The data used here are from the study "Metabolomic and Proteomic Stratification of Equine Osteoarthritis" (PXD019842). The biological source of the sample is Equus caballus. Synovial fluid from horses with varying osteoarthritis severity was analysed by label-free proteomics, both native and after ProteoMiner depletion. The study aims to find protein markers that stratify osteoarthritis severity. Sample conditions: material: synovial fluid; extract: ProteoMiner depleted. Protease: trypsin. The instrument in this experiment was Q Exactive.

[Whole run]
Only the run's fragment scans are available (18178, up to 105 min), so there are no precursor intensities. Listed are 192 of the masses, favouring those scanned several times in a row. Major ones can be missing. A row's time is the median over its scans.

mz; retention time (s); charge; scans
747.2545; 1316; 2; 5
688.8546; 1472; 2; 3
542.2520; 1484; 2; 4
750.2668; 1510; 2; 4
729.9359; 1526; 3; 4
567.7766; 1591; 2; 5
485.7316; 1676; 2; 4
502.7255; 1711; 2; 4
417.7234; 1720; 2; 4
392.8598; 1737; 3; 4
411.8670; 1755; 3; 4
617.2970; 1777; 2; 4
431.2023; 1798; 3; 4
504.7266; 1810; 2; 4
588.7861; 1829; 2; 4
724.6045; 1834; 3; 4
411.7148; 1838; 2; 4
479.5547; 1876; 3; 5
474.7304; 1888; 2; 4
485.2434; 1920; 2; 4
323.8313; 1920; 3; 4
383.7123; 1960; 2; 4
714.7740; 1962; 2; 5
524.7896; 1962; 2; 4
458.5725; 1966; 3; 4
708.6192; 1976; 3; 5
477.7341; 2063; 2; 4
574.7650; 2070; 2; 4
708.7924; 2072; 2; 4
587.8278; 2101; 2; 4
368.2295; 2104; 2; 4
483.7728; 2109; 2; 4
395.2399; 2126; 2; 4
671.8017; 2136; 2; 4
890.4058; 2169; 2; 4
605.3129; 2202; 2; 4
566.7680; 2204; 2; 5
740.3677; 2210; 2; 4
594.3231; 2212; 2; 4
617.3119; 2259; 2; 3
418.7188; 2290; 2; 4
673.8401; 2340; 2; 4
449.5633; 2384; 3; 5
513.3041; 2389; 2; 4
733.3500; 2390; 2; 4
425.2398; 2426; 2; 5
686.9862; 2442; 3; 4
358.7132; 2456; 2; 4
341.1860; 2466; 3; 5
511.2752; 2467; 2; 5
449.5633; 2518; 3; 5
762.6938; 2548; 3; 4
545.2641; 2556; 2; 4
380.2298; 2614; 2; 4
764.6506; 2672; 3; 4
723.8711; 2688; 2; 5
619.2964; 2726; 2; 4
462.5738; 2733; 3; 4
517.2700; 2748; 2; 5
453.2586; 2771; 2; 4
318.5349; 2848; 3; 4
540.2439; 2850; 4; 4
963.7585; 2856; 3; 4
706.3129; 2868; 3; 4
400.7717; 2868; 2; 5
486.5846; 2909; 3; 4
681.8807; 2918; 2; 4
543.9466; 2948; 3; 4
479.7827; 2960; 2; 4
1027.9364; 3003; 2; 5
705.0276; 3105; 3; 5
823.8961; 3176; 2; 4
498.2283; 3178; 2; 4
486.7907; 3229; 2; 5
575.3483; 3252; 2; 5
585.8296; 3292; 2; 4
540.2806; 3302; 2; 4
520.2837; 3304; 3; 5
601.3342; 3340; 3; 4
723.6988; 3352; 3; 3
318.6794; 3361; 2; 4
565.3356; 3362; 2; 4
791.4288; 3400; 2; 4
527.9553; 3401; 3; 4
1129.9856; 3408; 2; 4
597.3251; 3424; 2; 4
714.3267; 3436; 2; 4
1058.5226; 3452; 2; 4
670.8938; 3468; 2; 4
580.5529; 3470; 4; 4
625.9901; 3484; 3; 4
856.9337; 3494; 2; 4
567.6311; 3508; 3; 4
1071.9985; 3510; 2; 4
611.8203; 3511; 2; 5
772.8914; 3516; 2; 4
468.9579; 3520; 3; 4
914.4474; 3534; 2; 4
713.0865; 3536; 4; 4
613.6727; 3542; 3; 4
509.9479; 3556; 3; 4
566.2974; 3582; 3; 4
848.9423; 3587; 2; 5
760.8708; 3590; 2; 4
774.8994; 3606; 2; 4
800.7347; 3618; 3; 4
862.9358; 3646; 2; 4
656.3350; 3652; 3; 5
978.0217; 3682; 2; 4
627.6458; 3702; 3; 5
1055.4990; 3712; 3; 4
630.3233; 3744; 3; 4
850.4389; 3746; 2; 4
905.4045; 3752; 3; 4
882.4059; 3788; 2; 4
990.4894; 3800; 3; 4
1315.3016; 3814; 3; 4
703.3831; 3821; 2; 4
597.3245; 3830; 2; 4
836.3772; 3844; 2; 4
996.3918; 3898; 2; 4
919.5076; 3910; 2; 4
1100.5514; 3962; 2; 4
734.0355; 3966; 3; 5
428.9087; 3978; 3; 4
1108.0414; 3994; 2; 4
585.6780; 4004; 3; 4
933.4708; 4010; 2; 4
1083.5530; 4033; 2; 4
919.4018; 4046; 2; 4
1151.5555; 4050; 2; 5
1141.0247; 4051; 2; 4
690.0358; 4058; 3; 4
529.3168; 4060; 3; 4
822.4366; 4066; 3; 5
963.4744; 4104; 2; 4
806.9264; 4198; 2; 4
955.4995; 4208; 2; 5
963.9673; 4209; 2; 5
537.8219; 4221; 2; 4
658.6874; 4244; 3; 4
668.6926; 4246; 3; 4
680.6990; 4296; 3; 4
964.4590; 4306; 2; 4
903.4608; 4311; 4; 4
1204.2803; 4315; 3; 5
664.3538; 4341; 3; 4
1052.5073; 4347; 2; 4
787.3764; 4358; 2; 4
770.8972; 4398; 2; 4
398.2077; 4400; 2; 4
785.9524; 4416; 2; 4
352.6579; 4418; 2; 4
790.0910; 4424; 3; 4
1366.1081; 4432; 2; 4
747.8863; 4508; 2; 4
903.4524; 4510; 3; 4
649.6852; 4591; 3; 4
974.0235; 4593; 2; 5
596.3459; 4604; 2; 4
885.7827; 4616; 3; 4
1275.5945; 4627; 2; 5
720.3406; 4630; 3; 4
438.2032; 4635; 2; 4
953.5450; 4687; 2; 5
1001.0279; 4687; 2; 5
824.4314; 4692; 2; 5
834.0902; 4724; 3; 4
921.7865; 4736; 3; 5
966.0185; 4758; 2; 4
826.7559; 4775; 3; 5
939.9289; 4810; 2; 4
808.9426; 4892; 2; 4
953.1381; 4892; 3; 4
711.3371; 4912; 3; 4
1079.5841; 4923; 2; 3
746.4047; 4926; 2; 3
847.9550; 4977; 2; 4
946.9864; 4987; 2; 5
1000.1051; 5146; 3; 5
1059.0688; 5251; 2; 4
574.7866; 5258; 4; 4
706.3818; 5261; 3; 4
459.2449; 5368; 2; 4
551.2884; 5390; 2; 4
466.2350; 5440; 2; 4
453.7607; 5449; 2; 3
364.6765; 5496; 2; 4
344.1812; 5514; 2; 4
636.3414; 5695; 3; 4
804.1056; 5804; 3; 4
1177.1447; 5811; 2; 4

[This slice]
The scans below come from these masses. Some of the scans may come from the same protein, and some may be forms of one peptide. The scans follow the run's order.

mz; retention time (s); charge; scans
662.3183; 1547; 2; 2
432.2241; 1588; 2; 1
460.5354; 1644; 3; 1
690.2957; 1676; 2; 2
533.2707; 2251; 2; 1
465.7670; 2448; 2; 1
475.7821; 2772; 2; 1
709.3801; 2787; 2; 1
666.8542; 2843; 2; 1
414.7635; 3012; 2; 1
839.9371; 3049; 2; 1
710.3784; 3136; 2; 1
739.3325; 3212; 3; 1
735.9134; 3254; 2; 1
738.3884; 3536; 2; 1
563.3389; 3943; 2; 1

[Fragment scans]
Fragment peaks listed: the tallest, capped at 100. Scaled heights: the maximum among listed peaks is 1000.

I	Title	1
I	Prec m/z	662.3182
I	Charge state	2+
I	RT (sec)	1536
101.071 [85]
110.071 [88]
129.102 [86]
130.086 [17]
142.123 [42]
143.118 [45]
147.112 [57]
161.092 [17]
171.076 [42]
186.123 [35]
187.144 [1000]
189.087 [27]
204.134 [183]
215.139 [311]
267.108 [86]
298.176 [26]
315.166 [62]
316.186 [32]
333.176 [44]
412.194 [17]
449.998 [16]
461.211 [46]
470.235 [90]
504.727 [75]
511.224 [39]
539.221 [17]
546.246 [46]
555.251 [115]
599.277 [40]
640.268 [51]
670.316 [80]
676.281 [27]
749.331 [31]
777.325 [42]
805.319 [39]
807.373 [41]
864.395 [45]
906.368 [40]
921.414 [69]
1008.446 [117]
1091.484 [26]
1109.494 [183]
Labelled peaks:
ion	m/z
y(1)	147.11
y(2)	204.13
y(3)	333.18
y(4)	470.24
y(5)	599.28
y(6)	670.32
y(7)	807.37
y(8)	864.40
y(9)	921.41
y(9)++	461.21
y(10)	1008.45
y(10)++	504.73
y(11)	1109.49
y(11)++	555.25
b(2)	215.14
b(3)	316.19
y(1)-H2O	129.10
y(1)-NH3	130.09
y(2)-H2O	186.12
y(3)-H2O	315.17
y(11)-H2O	1091.48
y(11)-H2O++	546.25
b(3)-H2O	298.18
a(2)	187.14
int(TS-CO)	161.09
int(TS-H2O)	171.08
int(TS)	189.09
int(EH)	267.11
H immonium	110.07
Putative peptide: TLTSGGHAEHEGK - good, 90%

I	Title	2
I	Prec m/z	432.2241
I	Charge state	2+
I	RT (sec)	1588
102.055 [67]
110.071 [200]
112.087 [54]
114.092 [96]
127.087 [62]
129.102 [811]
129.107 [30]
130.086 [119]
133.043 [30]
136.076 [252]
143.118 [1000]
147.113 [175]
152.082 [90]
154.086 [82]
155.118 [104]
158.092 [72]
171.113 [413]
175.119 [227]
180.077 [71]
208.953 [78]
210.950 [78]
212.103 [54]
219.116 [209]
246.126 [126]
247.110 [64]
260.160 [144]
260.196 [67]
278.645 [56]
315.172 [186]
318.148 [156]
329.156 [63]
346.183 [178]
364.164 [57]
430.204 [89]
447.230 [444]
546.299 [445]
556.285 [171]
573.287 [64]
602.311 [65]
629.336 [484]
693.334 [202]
Labelled peaks:
ion	m/z
y(1)	175.12
y(3)	346.18
y(4)	447.23
y(5)	546.30
y(6)	693.33
b(2)	171.11
b(3)	318.15
y(1)-NH3	158.09
y(3)-NH3	329.16
y(4)-NH3	430.20
y(6)-CH4SO	629.34
a(2)	143.12
int(M[Oxidation]V-CO)	219.12
int(M[Oxidation]V)	247.11
R-NH3 immonium	112.09
Putative peptide: GIM[Oxidation]VTGNR - firm, 99%
Source protein: Guanylate binding protein family member 6 (GBP6, A0A3Q2LTG3)

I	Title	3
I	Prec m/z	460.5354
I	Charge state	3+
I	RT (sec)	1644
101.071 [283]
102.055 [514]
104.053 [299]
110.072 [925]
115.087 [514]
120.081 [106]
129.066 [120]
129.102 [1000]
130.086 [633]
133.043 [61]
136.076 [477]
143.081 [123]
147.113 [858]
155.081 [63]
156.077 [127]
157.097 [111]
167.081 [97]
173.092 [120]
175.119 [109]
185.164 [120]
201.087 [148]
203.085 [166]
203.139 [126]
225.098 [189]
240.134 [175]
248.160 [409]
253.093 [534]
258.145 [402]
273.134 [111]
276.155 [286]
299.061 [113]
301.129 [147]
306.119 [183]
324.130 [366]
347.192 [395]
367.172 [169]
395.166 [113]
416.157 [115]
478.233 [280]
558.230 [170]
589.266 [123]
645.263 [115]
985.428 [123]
Labelled peaks:
ion	m/z
y(1)	147.11
y(2)	276.16
y(3)	347.19
y(4)	478.23
y(8)	985.43
b(2)	143.08
b(4)	395.17
b(5)	558.23
b(6)	645.26
y(1)-H2O	129.10
y(1)-NH3	130.09
y(2)-H2O	258.15
y(5)-NH3	589.27
a(2)	115.09
a(4)	367.17
int(AE-CO)	173.09
int(AE)	201.09
int(MA)	203.09
int(DH-CO)	225.10
int(DH)	253.09
int(HY-CO)	273.13
int(HY)	301.13
int(ADH)	324.13
int(DHY)	416.16
Q immonium	101.07
E immonium	102.06
M immonium	104.05
H immonium	110.07
Y immonium	136.08
Putative peptide: AADHYSEQMAEK - firm, 99%
Source protein: Guanylate binding protein family member 6 (GBP6, A0A3Q2LTG3)

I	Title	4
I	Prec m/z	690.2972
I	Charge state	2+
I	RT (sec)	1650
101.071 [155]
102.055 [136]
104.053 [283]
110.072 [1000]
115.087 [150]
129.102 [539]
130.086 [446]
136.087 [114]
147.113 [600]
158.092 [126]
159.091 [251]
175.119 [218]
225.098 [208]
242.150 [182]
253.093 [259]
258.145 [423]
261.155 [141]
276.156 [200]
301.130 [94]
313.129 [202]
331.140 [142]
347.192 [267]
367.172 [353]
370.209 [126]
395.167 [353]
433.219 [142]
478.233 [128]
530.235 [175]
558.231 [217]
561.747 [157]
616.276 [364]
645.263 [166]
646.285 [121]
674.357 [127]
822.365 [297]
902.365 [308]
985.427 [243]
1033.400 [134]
The same neutral mass as scan 3, at another charge and at about the same time. Recurring here: that scan's b(4), b(5), b(6), y(1), y(2), y(3), y(4) and y(8).
Labelled peaks:
ion	m/z
y(1)	147.11
y(2)	276.16
y(3)	347.19
y(4)	478.23
y(7)	822.37
y(8)	985.43
y(9)++	561.75
b(4)	395.17
b(5)	558.23
b(6)	645.26
b(8)	902.37
b(9)	1033.40
y(1)-H2O	129.10
y(1)-NH3	130.09
y(2)-H2O	258.15
a(2)	115.09
a(4)	367.17
a(5)	530.24
int(DH-CO)	225.10
int(DH)	253.09
int(HY)	301.13
Q immonium	101.07
E immonium	102.06
M immonium	104.05
H immonium	110.07
Putative peptide: AADHYSEQMAEK - firm, 99%
Source protein: Guanylate binding protein family member 6 (GBP6, A0A3Q2LTG3)

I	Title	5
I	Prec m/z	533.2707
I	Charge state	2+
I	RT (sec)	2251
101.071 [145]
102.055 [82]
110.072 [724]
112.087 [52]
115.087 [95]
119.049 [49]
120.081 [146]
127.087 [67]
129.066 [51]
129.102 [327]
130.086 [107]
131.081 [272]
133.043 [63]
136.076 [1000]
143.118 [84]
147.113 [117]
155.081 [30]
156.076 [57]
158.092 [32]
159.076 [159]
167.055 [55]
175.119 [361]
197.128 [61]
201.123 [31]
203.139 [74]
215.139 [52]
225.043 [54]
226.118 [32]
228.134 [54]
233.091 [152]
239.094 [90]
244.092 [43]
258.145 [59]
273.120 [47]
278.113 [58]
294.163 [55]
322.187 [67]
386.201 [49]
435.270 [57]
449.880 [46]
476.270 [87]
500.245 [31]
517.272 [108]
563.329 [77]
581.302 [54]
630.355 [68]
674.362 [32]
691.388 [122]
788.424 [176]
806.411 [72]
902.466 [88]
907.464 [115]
Labelled peaks:
ion	m/z
y(1)	175.12
y(2)	322.19
y(3)	435.27
y(4)	563.33
y(5)	691.39
y(6)	806.41
y(7)	907.46
b(2)	159.08
y(1)-NH3	158.09
y(5)-NH3	674.36
a(2)	131.08
Q immonium	101.07
R-NH3 immonium	112.09
F immonium	120.08
Putative peptide: SATDQQLFR - firm, 99%
Source protein: Geranylgeranyl transferase type-2 subunit alpha (RABGGTA, F6WEB8)
Likely co-fragmented peptide: YNGTLNLDR (2+), giving b(2) 278.11, y(4) 517.27, y(5) 630.36, y(7) 788.42, y(8) 902.47

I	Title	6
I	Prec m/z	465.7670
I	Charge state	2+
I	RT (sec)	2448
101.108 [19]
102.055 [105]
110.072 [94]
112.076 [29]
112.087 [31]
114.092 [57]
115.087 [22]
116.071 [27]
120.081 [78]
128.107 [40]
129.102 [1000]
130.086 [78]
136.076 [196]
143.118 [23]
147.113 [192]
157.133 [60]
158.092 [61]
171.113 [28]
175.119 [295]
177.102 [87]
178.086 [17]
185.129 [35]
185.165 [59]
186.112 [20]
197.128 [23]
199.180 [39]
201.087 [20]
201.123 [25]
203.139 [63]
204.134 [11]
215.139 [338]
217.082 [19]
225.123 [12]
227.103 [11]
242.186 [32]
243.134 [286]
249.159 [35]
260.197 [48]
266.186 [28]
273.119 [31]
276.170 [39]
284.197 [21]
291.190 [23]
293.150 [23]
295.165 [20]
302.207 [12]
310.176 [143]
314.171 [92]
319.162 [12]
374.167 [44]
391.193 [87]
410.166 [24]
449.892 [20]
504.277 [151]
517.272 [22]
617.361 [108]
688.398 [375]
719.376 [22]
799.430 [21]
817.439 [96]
Labelled peaks:
ion	m/z
y(1)	175.12
y(3)	391.19
y(4)	504.28
y(5)	617.36
y(6)	688.40
y(7)	817.44
b(2)	243.13
b(3)	314.17
y(1)-NH3	158.09
y(2)-NH3	273.12
y(3)-NH3	374.17
y(7)-H2O	799.43
b(2)-H2O	225.12
a(2)	215.14
E immonium	102.06
R-NH3 immonium	112.09
Putative peptide: LEALITDR - tentative, 50% / LEALESLR - tentative, 45%
Another sequence also explains some of the peaks.
Source protein: Phosphoglucomutase-1 (PGM1, F6X8Q2), if the peptide is right

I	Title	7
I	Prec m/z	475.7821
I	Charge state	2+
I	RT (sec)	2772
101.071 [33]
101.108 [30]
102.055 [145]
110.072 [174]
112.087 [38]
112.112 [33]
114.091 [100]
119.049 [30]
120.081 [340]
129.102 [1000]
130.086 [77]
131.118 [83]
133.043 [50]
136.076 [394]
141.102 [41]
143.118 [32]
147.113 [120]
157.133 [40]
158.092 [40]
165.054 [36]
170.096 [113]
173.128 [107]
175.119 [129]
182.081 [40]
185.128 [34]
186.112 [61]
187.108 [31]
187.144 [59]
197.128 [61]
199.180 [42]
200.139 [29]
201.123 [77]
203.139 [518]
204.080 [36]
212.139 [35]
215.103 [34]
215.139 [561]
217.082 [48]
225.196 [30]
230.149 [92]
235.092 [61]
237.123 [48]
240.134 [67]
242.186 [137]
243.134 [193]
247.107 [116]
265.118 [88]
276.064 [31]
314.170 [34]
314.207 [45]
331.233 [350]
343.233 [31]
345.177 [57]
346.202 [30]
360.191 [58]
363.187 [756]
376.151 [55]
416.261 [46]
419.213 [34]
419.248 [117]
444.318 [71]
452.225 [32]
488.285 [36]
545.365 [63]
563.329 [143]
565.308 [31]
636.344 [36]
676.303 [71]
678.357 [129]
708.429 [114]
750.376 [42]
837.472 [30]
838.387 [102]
Labelled peaks:
ion	m/z
y(2)	203.14
y(3)	331.23
y(4)	444.32
y(6)	708.43
y(7)	837.47
b(2)	243.13
y(2)-H2O	185.13
y(3)-NH3	314.21
y(6)-NH3++	346.20
a(2)	215.14
K immonium	101.11
E immonium	102.06
Y immonium	136.08
Putative peptide: LETYLKIA - good, 95%
Source protein: COP9 signalosome complex subunit 4 (COPS4, A0A3Q2I1G9)

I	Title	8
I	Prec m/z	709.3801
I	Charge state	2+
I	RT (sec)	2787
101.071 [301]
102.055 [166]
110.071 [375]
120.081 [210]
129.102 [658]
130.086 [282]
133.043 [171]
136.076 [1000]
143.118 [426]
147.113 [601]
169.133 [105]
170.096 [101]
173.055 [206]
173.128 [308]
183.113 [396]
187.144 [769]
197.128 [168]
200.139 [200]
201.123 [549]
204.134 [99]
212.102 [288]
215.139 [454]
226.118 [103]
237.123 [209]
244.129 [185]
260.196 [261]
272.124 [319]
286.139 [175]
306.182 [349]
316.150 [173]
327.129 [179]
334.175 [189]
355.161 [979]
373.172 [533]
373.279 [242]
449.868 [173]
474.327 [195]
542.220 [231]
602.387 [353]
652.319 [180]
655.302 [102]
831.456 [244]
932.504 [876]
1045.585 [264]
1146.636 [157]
Labelled peaks:
ion	m/z
y(1)	147.11
y(2)	260.20
y(3)	373.28
y(4)	474.33
y(6)	602.39
y(8)	831.46
y(9)	932.50
y(10)	1045.59
y(11)	1146.64
b(2)	173.06
b(3)	272.12
b(4)	373.17
y(1)-H2O	129.10
y(1)-NH3	130.09
b(4)-H2O	355.16
a(3)	244.13
int(DVT)	316.15
Putative peptide: GDVTITNDGATILK - firm, 99%
Source protein: T-complex protein 1 subunit alpha (TCP1, A0A3Q2HLJ5)

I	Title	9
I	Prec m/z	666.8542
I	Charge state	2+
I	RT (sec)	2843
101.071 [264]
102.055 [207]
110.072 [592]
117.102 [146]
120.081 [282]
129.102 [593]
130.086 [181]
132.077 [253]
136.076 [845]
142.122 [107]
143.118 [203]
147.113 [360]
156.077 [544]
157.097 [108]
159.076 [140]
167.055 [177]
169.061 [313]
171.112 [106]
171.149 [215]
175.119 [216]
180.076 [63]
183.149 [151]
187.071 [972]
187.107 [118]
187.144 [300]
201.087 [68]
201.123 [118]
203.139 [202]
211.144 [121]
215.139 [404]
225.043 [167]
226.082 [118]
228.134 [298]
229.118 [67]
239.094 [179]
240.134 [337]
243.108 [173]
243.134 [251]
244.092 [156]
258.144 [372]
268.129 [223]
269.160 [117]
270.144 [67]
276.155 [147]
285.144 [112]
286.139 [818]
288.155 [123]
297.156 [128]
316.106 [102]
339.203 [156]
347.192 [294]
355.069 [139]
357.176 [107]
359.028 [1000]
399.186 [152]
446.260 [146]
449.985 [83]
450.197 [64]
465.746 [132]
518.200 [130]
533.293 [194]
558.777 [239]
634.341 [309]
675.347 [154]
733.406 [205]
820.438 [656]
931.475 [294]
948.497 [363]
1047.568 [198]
Labelled peaks:
ion	m/z
y(1)	147.11
y(2)	276.16
y(3)	347.19
y(4)	446.26
y(5)	533.29
y(6)	634.34
y(7)	733.41
y(8)	820.44
y(9)	948.50
y(10)	1047.57
b(2)	187.07
b(3)	286.14
y(1)-H2O	129.10
y(1)-NH3	130.09
y(9)-NH3	931.48
y(9)-H2O++	465.75
b(2)-H2O	169.06
b(3)-H2O	268.13
a(1)	102.06
a(2)	159.08
a(3)	258.14
int(SVT-H2O)	270.14
int(SVT)	288.16
Q immonium	101.07
Putative peptide: EGVVQSVTSVAEK - firm, 99%
Source protein: Gamma-synuclein (SNCG, A0A9L0RMF5)

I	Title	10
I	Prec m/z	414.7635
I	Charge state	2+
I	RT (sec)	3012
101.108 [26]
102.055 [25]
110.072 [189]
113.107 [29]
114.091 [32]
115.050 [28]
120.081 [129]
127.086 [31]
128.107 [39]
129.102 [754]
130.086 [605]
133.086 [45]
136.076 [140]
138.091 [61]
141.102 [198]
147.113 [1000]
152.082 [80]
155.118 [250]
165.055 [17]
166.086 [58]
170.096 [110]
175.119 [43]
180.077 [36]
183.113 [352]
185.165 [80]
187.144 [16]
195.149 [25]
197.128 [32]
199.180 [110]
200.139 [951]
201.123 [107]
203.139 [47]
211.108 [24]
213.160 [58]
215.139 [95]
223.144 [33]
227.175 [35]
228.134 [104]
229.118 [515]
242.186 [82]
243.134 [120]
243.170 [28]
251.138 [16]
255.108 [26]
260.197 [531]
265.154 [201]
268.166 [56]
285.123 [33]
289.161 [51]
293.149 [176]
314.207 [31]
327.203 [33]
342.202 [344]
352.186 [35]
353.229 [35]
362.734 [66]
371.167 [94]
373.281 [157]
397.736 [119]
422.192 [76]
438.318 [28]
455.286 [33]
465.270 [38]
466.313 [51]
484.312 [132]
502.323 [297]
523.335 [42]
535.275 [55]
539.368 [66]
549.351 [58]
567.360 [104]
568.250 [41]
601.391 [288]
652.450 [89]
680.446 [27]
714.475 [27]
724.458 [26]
Labelled peaks:
ion	m/z
y(1)	147.11
y(2)	260.20
y(3)	373.28
y(4)	502.32
y(5)	601.39
y(6)	714.48
b(2)	228.13
b(3)	327.20
y(1)-H2O	129.10
y(1)-NH3	130.09
y(2)-H2O	242.19
y(2)-NH3	243.17
y(4)-H2O	484.31
b(2)-NH3	211.11
a(2)	200.14
int(LV-CO)	185.17
int(II-CO)	199.18
int(VE-CO)	201.12
int(LV)	213.16
int(EI-CO)	215.14
int(II)	227.18
int(VE)	229.12
int(EI)	243.13
int(LVE)	342.20
int(LVEI)	455.29
K immonium	101.11
E immonium	102.06
Putative peptide: NLVEIIK - firm, 99%
Source protein: Guanylate binding protein family member 6 (GBP6, A0A3Q2LTG3)

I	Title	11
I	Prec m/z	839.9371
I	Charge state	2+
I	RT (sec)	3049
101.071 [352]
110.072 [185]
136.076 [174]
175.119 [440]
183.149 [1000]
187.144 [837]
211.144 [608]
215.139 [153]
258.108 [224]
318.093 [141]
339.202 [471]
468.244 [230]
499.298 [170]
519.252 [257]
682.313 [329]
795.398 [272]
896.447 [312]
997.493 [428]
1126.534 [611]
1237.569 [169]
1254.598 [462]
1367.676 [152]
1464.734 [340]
Labelled peaks:
ion	m/z
y(1)	175.12
y(4)	519.25
y(5)	682.31
y(6)	795.40
y(7)	896.45
y(8)	997.49
y(9)	1126.53
y(10)	1254.60
y(11)	1367.68
y(12)	1464.73
b(2)	215.14
y(10)-NH3	1237.57
a(2)	187.14
int(IP-CO)	183.15
int(IP)	211.14
int(QE)	258.11
int(PLQ)	339.20
int(PLQE)	468.24
Q immonium	101.07
Y immonium	136.08
Putative peptide: TIPLQETTLYTQDR - firm, 99%
Source protein: Palmitoyl-protein thioesterase 1 (PPT1, A0A3Q2HPS3)

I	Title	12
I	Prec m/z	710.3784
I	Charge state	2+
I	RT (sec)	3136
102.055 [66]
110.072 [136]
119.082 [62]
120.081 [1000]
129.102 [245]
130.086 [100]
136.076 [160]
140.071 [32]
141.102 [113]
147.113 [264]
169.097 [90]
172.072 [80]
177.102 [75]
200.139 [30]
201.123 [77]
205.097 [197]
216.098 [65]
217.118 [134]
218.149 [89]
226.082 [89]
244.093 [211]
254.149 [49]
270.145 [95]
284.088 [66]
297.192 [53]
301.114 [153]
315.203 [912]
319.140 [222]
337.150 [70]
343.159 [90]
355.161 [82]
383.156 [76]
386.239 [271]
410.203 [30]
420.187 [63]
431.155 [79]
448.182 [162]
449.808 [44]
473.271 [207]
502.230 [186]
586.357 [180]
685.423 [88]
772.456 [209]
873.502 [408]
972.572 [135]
Labelled peaks:
ion	m/z
y(1)	147.11
y(2)	218.15
y(3)	315.20
y(4)	386.24
y(5)	473.27
y(6)	586.36
y(7)	685.42
y(8)	772.46
y(9)	873.50
y(10)	972.57
b(2)	205.10
b(3)	319.14
b(4)	448.18
y(1)-H2O	129.10
y(1)-NH3	130.09
y(2)-H2O	200.14
y(2)-NH3	201.12
y(3)-H2O	297.19
b(4)-NH3	431.16
a(2)	177.10
a(4)	420.19
int(AP-CO)	141.10
int(AP)	169.10
int(GN)	172.07
int(NE-CO)	216.10
int(NE-H2O)	226.08
int(NE)	244.09
int(GNE)	301.11
int(NEV)	343.16
E immonium	102.06
F immonium	120.08
Putative peptide: FGNEVTSVLSAPAK - firm, 99%
Source protein: Guanylate binding protein family member 6 (GBP6, A0A3Q2LTG3)

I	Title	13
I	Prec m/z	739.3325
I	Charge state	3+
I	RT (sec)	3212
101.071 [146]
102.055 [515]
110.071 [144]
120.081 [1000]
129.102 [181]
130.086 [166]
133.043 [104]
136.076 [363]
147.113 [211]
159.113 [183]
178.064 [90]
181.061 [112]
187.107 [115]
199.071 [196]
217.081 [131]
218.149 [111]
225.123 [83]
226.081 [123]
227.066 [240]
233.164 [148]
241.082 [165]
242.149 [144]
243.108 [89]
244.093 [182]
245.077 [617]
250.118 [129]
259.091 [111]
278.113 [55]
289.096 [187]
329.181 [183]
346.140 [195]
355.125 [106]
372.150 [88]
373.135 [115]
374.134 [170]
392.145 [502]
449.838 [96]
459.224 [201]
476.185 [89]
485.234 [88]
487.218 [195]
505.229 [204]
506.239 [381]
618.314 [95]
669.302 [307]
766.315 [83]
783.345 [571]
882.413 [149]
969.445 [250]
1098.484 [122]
Labelled peaks:
ion	m/z
y(1)	147.11
y(2)	218.15
y(4)	506.24
y(5)	669.30
y(6)	783.35
y(7)	882.41
y(8)	969.45
y(9)	1098.48
b(2)	245.08
b(3)	392.15
b(4)	505.23
b(5)	618.31
y(1)-H2O	129.10
y(1)-NH3	130.09
y(3)-NH3	329.18
y(6)-NH3	766.32
b(2)-H2O	227.07
b(3)-H2O	374.13
b(4)-H2O	487.22
a(1)	102.06
a(2)	217.08
int(SV-CO)	159.11
int(SV)	187.11
int(NE-H2O)	226.08
int(EE-H2O)	241.08
int(LQ)	242.15
int(QN)	243.11
int(NE)	244.09
int(NY-CO)	250.12
int(EE)	259.09
int(NY)	278.11
int(C[Carbamidomethyl]Q)	289.10
int(NEE-H2O)	355.13
int(QNE)	372.15
int(NEE)	373.14
int(LQNE)	485.23
Q immonium	101.07
F immonium	120.08
C(cam) immonium	133.04
Y immonium	136.08
Putative peptide: EDFILQNEEESVNYC[Carbamidomethyl]QAK - firm, 99%
Source protein: Guanylate binding protein family member 6 (GBP6, A0A3Q2LTG3)

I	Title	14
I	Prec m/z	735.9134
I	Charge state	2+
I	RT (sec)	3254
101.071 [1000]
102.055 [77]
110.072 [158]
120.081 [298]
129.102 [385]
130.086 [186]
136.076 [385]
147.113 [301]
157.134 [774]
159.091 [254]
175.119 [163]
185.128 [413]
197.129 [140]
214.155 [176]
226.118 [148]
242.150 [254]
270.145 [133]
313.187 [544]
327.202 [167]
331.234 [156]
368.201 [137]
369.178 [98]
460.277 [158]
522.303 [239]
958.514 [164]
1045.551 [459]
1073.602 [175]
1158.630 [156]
Labelled peaks:
ion	m/z
y(1)	147.11
y(3)	331.23
y(4)	460.28
y(9)	958.51
y(10)	1045.55
y(11)	1158.63
b(2)	185.13
b(3)	313.19
y(1)-H2O	129.10
y(1)-NH3	130.09
a(2)	157.13
int(IQ-CO)	214.16
int(IQ)	242.15
Q immonium	101.07
E immonium	102.06
Putative peptide: AIQLSGAEQLEALK - firm, 99%
Source protein: COP9 signalosome complex subunit 4 (COPS4, A0A3Q2I1G9)

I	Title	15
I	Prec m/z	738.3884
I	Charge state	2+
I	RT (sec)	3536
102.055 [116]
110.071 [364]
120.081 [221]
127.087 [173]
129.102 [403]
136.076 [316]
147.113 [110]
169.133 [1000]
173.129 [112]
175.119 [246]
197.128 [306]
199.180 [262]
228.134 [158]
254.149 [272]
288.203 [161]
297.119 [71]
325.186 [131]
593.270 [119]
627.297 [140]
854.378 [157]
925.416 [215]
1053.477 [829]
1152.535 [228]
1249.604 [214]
Labelled peaks:
ion	m/z
y(1)	175.12
y(5)	593.27
y(7)	854.38
y(8)	925.42
y(10)	1053.48
y(11)	1152.54
y(12)	1249.60
a(2)	199.18
int(VGA)	228.13
int(PVG)	254.15
int(PVGA)	325.19
E immonium	102.06
F immonium	120.08
Putative peptide: ILPVGAANFSEAMR - firm, 99%
Source protein: phosphopyruvate hydratase (ENO1, A0A3Q2IEM4)

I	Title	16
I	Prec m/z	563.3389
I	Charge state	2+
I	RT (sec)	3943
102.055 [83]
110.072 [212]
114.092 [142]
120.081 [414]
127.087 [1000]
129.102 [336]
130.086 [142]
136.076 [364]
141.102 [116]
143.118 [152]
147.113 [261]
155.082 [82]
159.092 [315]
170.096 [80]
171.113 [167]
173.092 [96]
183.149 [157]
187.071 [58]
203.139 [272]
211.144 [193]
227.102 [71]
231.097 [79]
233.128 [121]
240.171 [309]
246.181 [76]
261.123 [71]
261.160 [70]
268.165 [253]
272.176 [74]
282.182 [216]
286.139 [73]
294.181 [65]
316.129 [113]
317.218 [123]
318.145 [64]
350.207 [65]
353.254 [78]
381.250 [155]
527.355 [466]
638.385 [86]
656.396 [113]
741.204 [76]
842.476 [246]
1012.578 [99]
Labelled peaks:
ion	m/z
y(1)	147.11
y(2)	246.18
y(3)	317.22
y(5)	527.36
y(6)	656.40
y(7)	842.48
y(9)	1012.58
b(2)	171.11
y(1)-H2O	129.10
y(1)-NH3	130.09
y(6)-H2O	638.39
a(2)	143.12
int(PLA)	282.18
int(PLAV)	381.25
E immonium	102.06
W immonium	159.09
Putative peptide: LGIWEPLAVK - firm, 99%
Source protein: T-complex protein 1 subunit gamma (CCT3, F6V3D5)

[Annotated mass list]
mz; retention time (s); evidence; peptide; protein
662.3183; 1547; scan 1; TLTSGGHAEHEGK; -
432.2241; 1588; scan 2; GIM[Oxidation]VTGNR; GBP6
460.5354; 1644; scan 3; AADHYSEQMAEK; GBP6
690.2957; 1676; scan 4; AADHYSEQMAEK; GBP6
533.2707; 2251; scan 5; SATDQQLFR; RABGGTA
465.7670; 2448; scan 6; LEALITDR (uncertain); PGM1, if the peptide is right
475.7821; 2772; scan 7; LETYLKIA; COPS4
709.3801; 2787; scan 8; GDVTITNDGATILK; TCP1
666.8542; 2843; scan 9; EGVVQSVTSVAEK; SNCG
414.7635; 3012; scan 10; NLVEIIK; GBP6
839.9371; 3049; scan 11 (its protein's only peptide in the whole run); TIPLQETTLYTQDR; PPT1 (rests on one peptide)
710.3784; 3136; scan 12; FGNEVTSVLSAPAK; GBP6
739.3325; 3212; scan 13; EDFILQNEEESVNYC[Carbamidomethyl]QAK; GBP6
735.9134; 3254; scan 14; AIQLSGAEQLEALK; COPS4
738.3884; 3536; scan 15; ILPVGAANFSEAMR; ENO1
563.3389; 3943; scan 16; LGIWEPLAVK; CCT3

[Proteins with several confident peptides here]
- Scans 2, 3, 4, 10, 12 and 13: 5 peptides of Guanylate binding protein family member 6 (GBP6, A0A3Q2LTG3). These scans cover residues 284-291, 330-341, 382-388, 392-409 and 600-613 of its 629 residues.
- Scans 7 and 14: 2 peptides of COP9 signalosome complex subunit 4 (COPS4, A0A3Q2I1G9). These scans cover residues 33-46 and 145-152 of its 406 residues.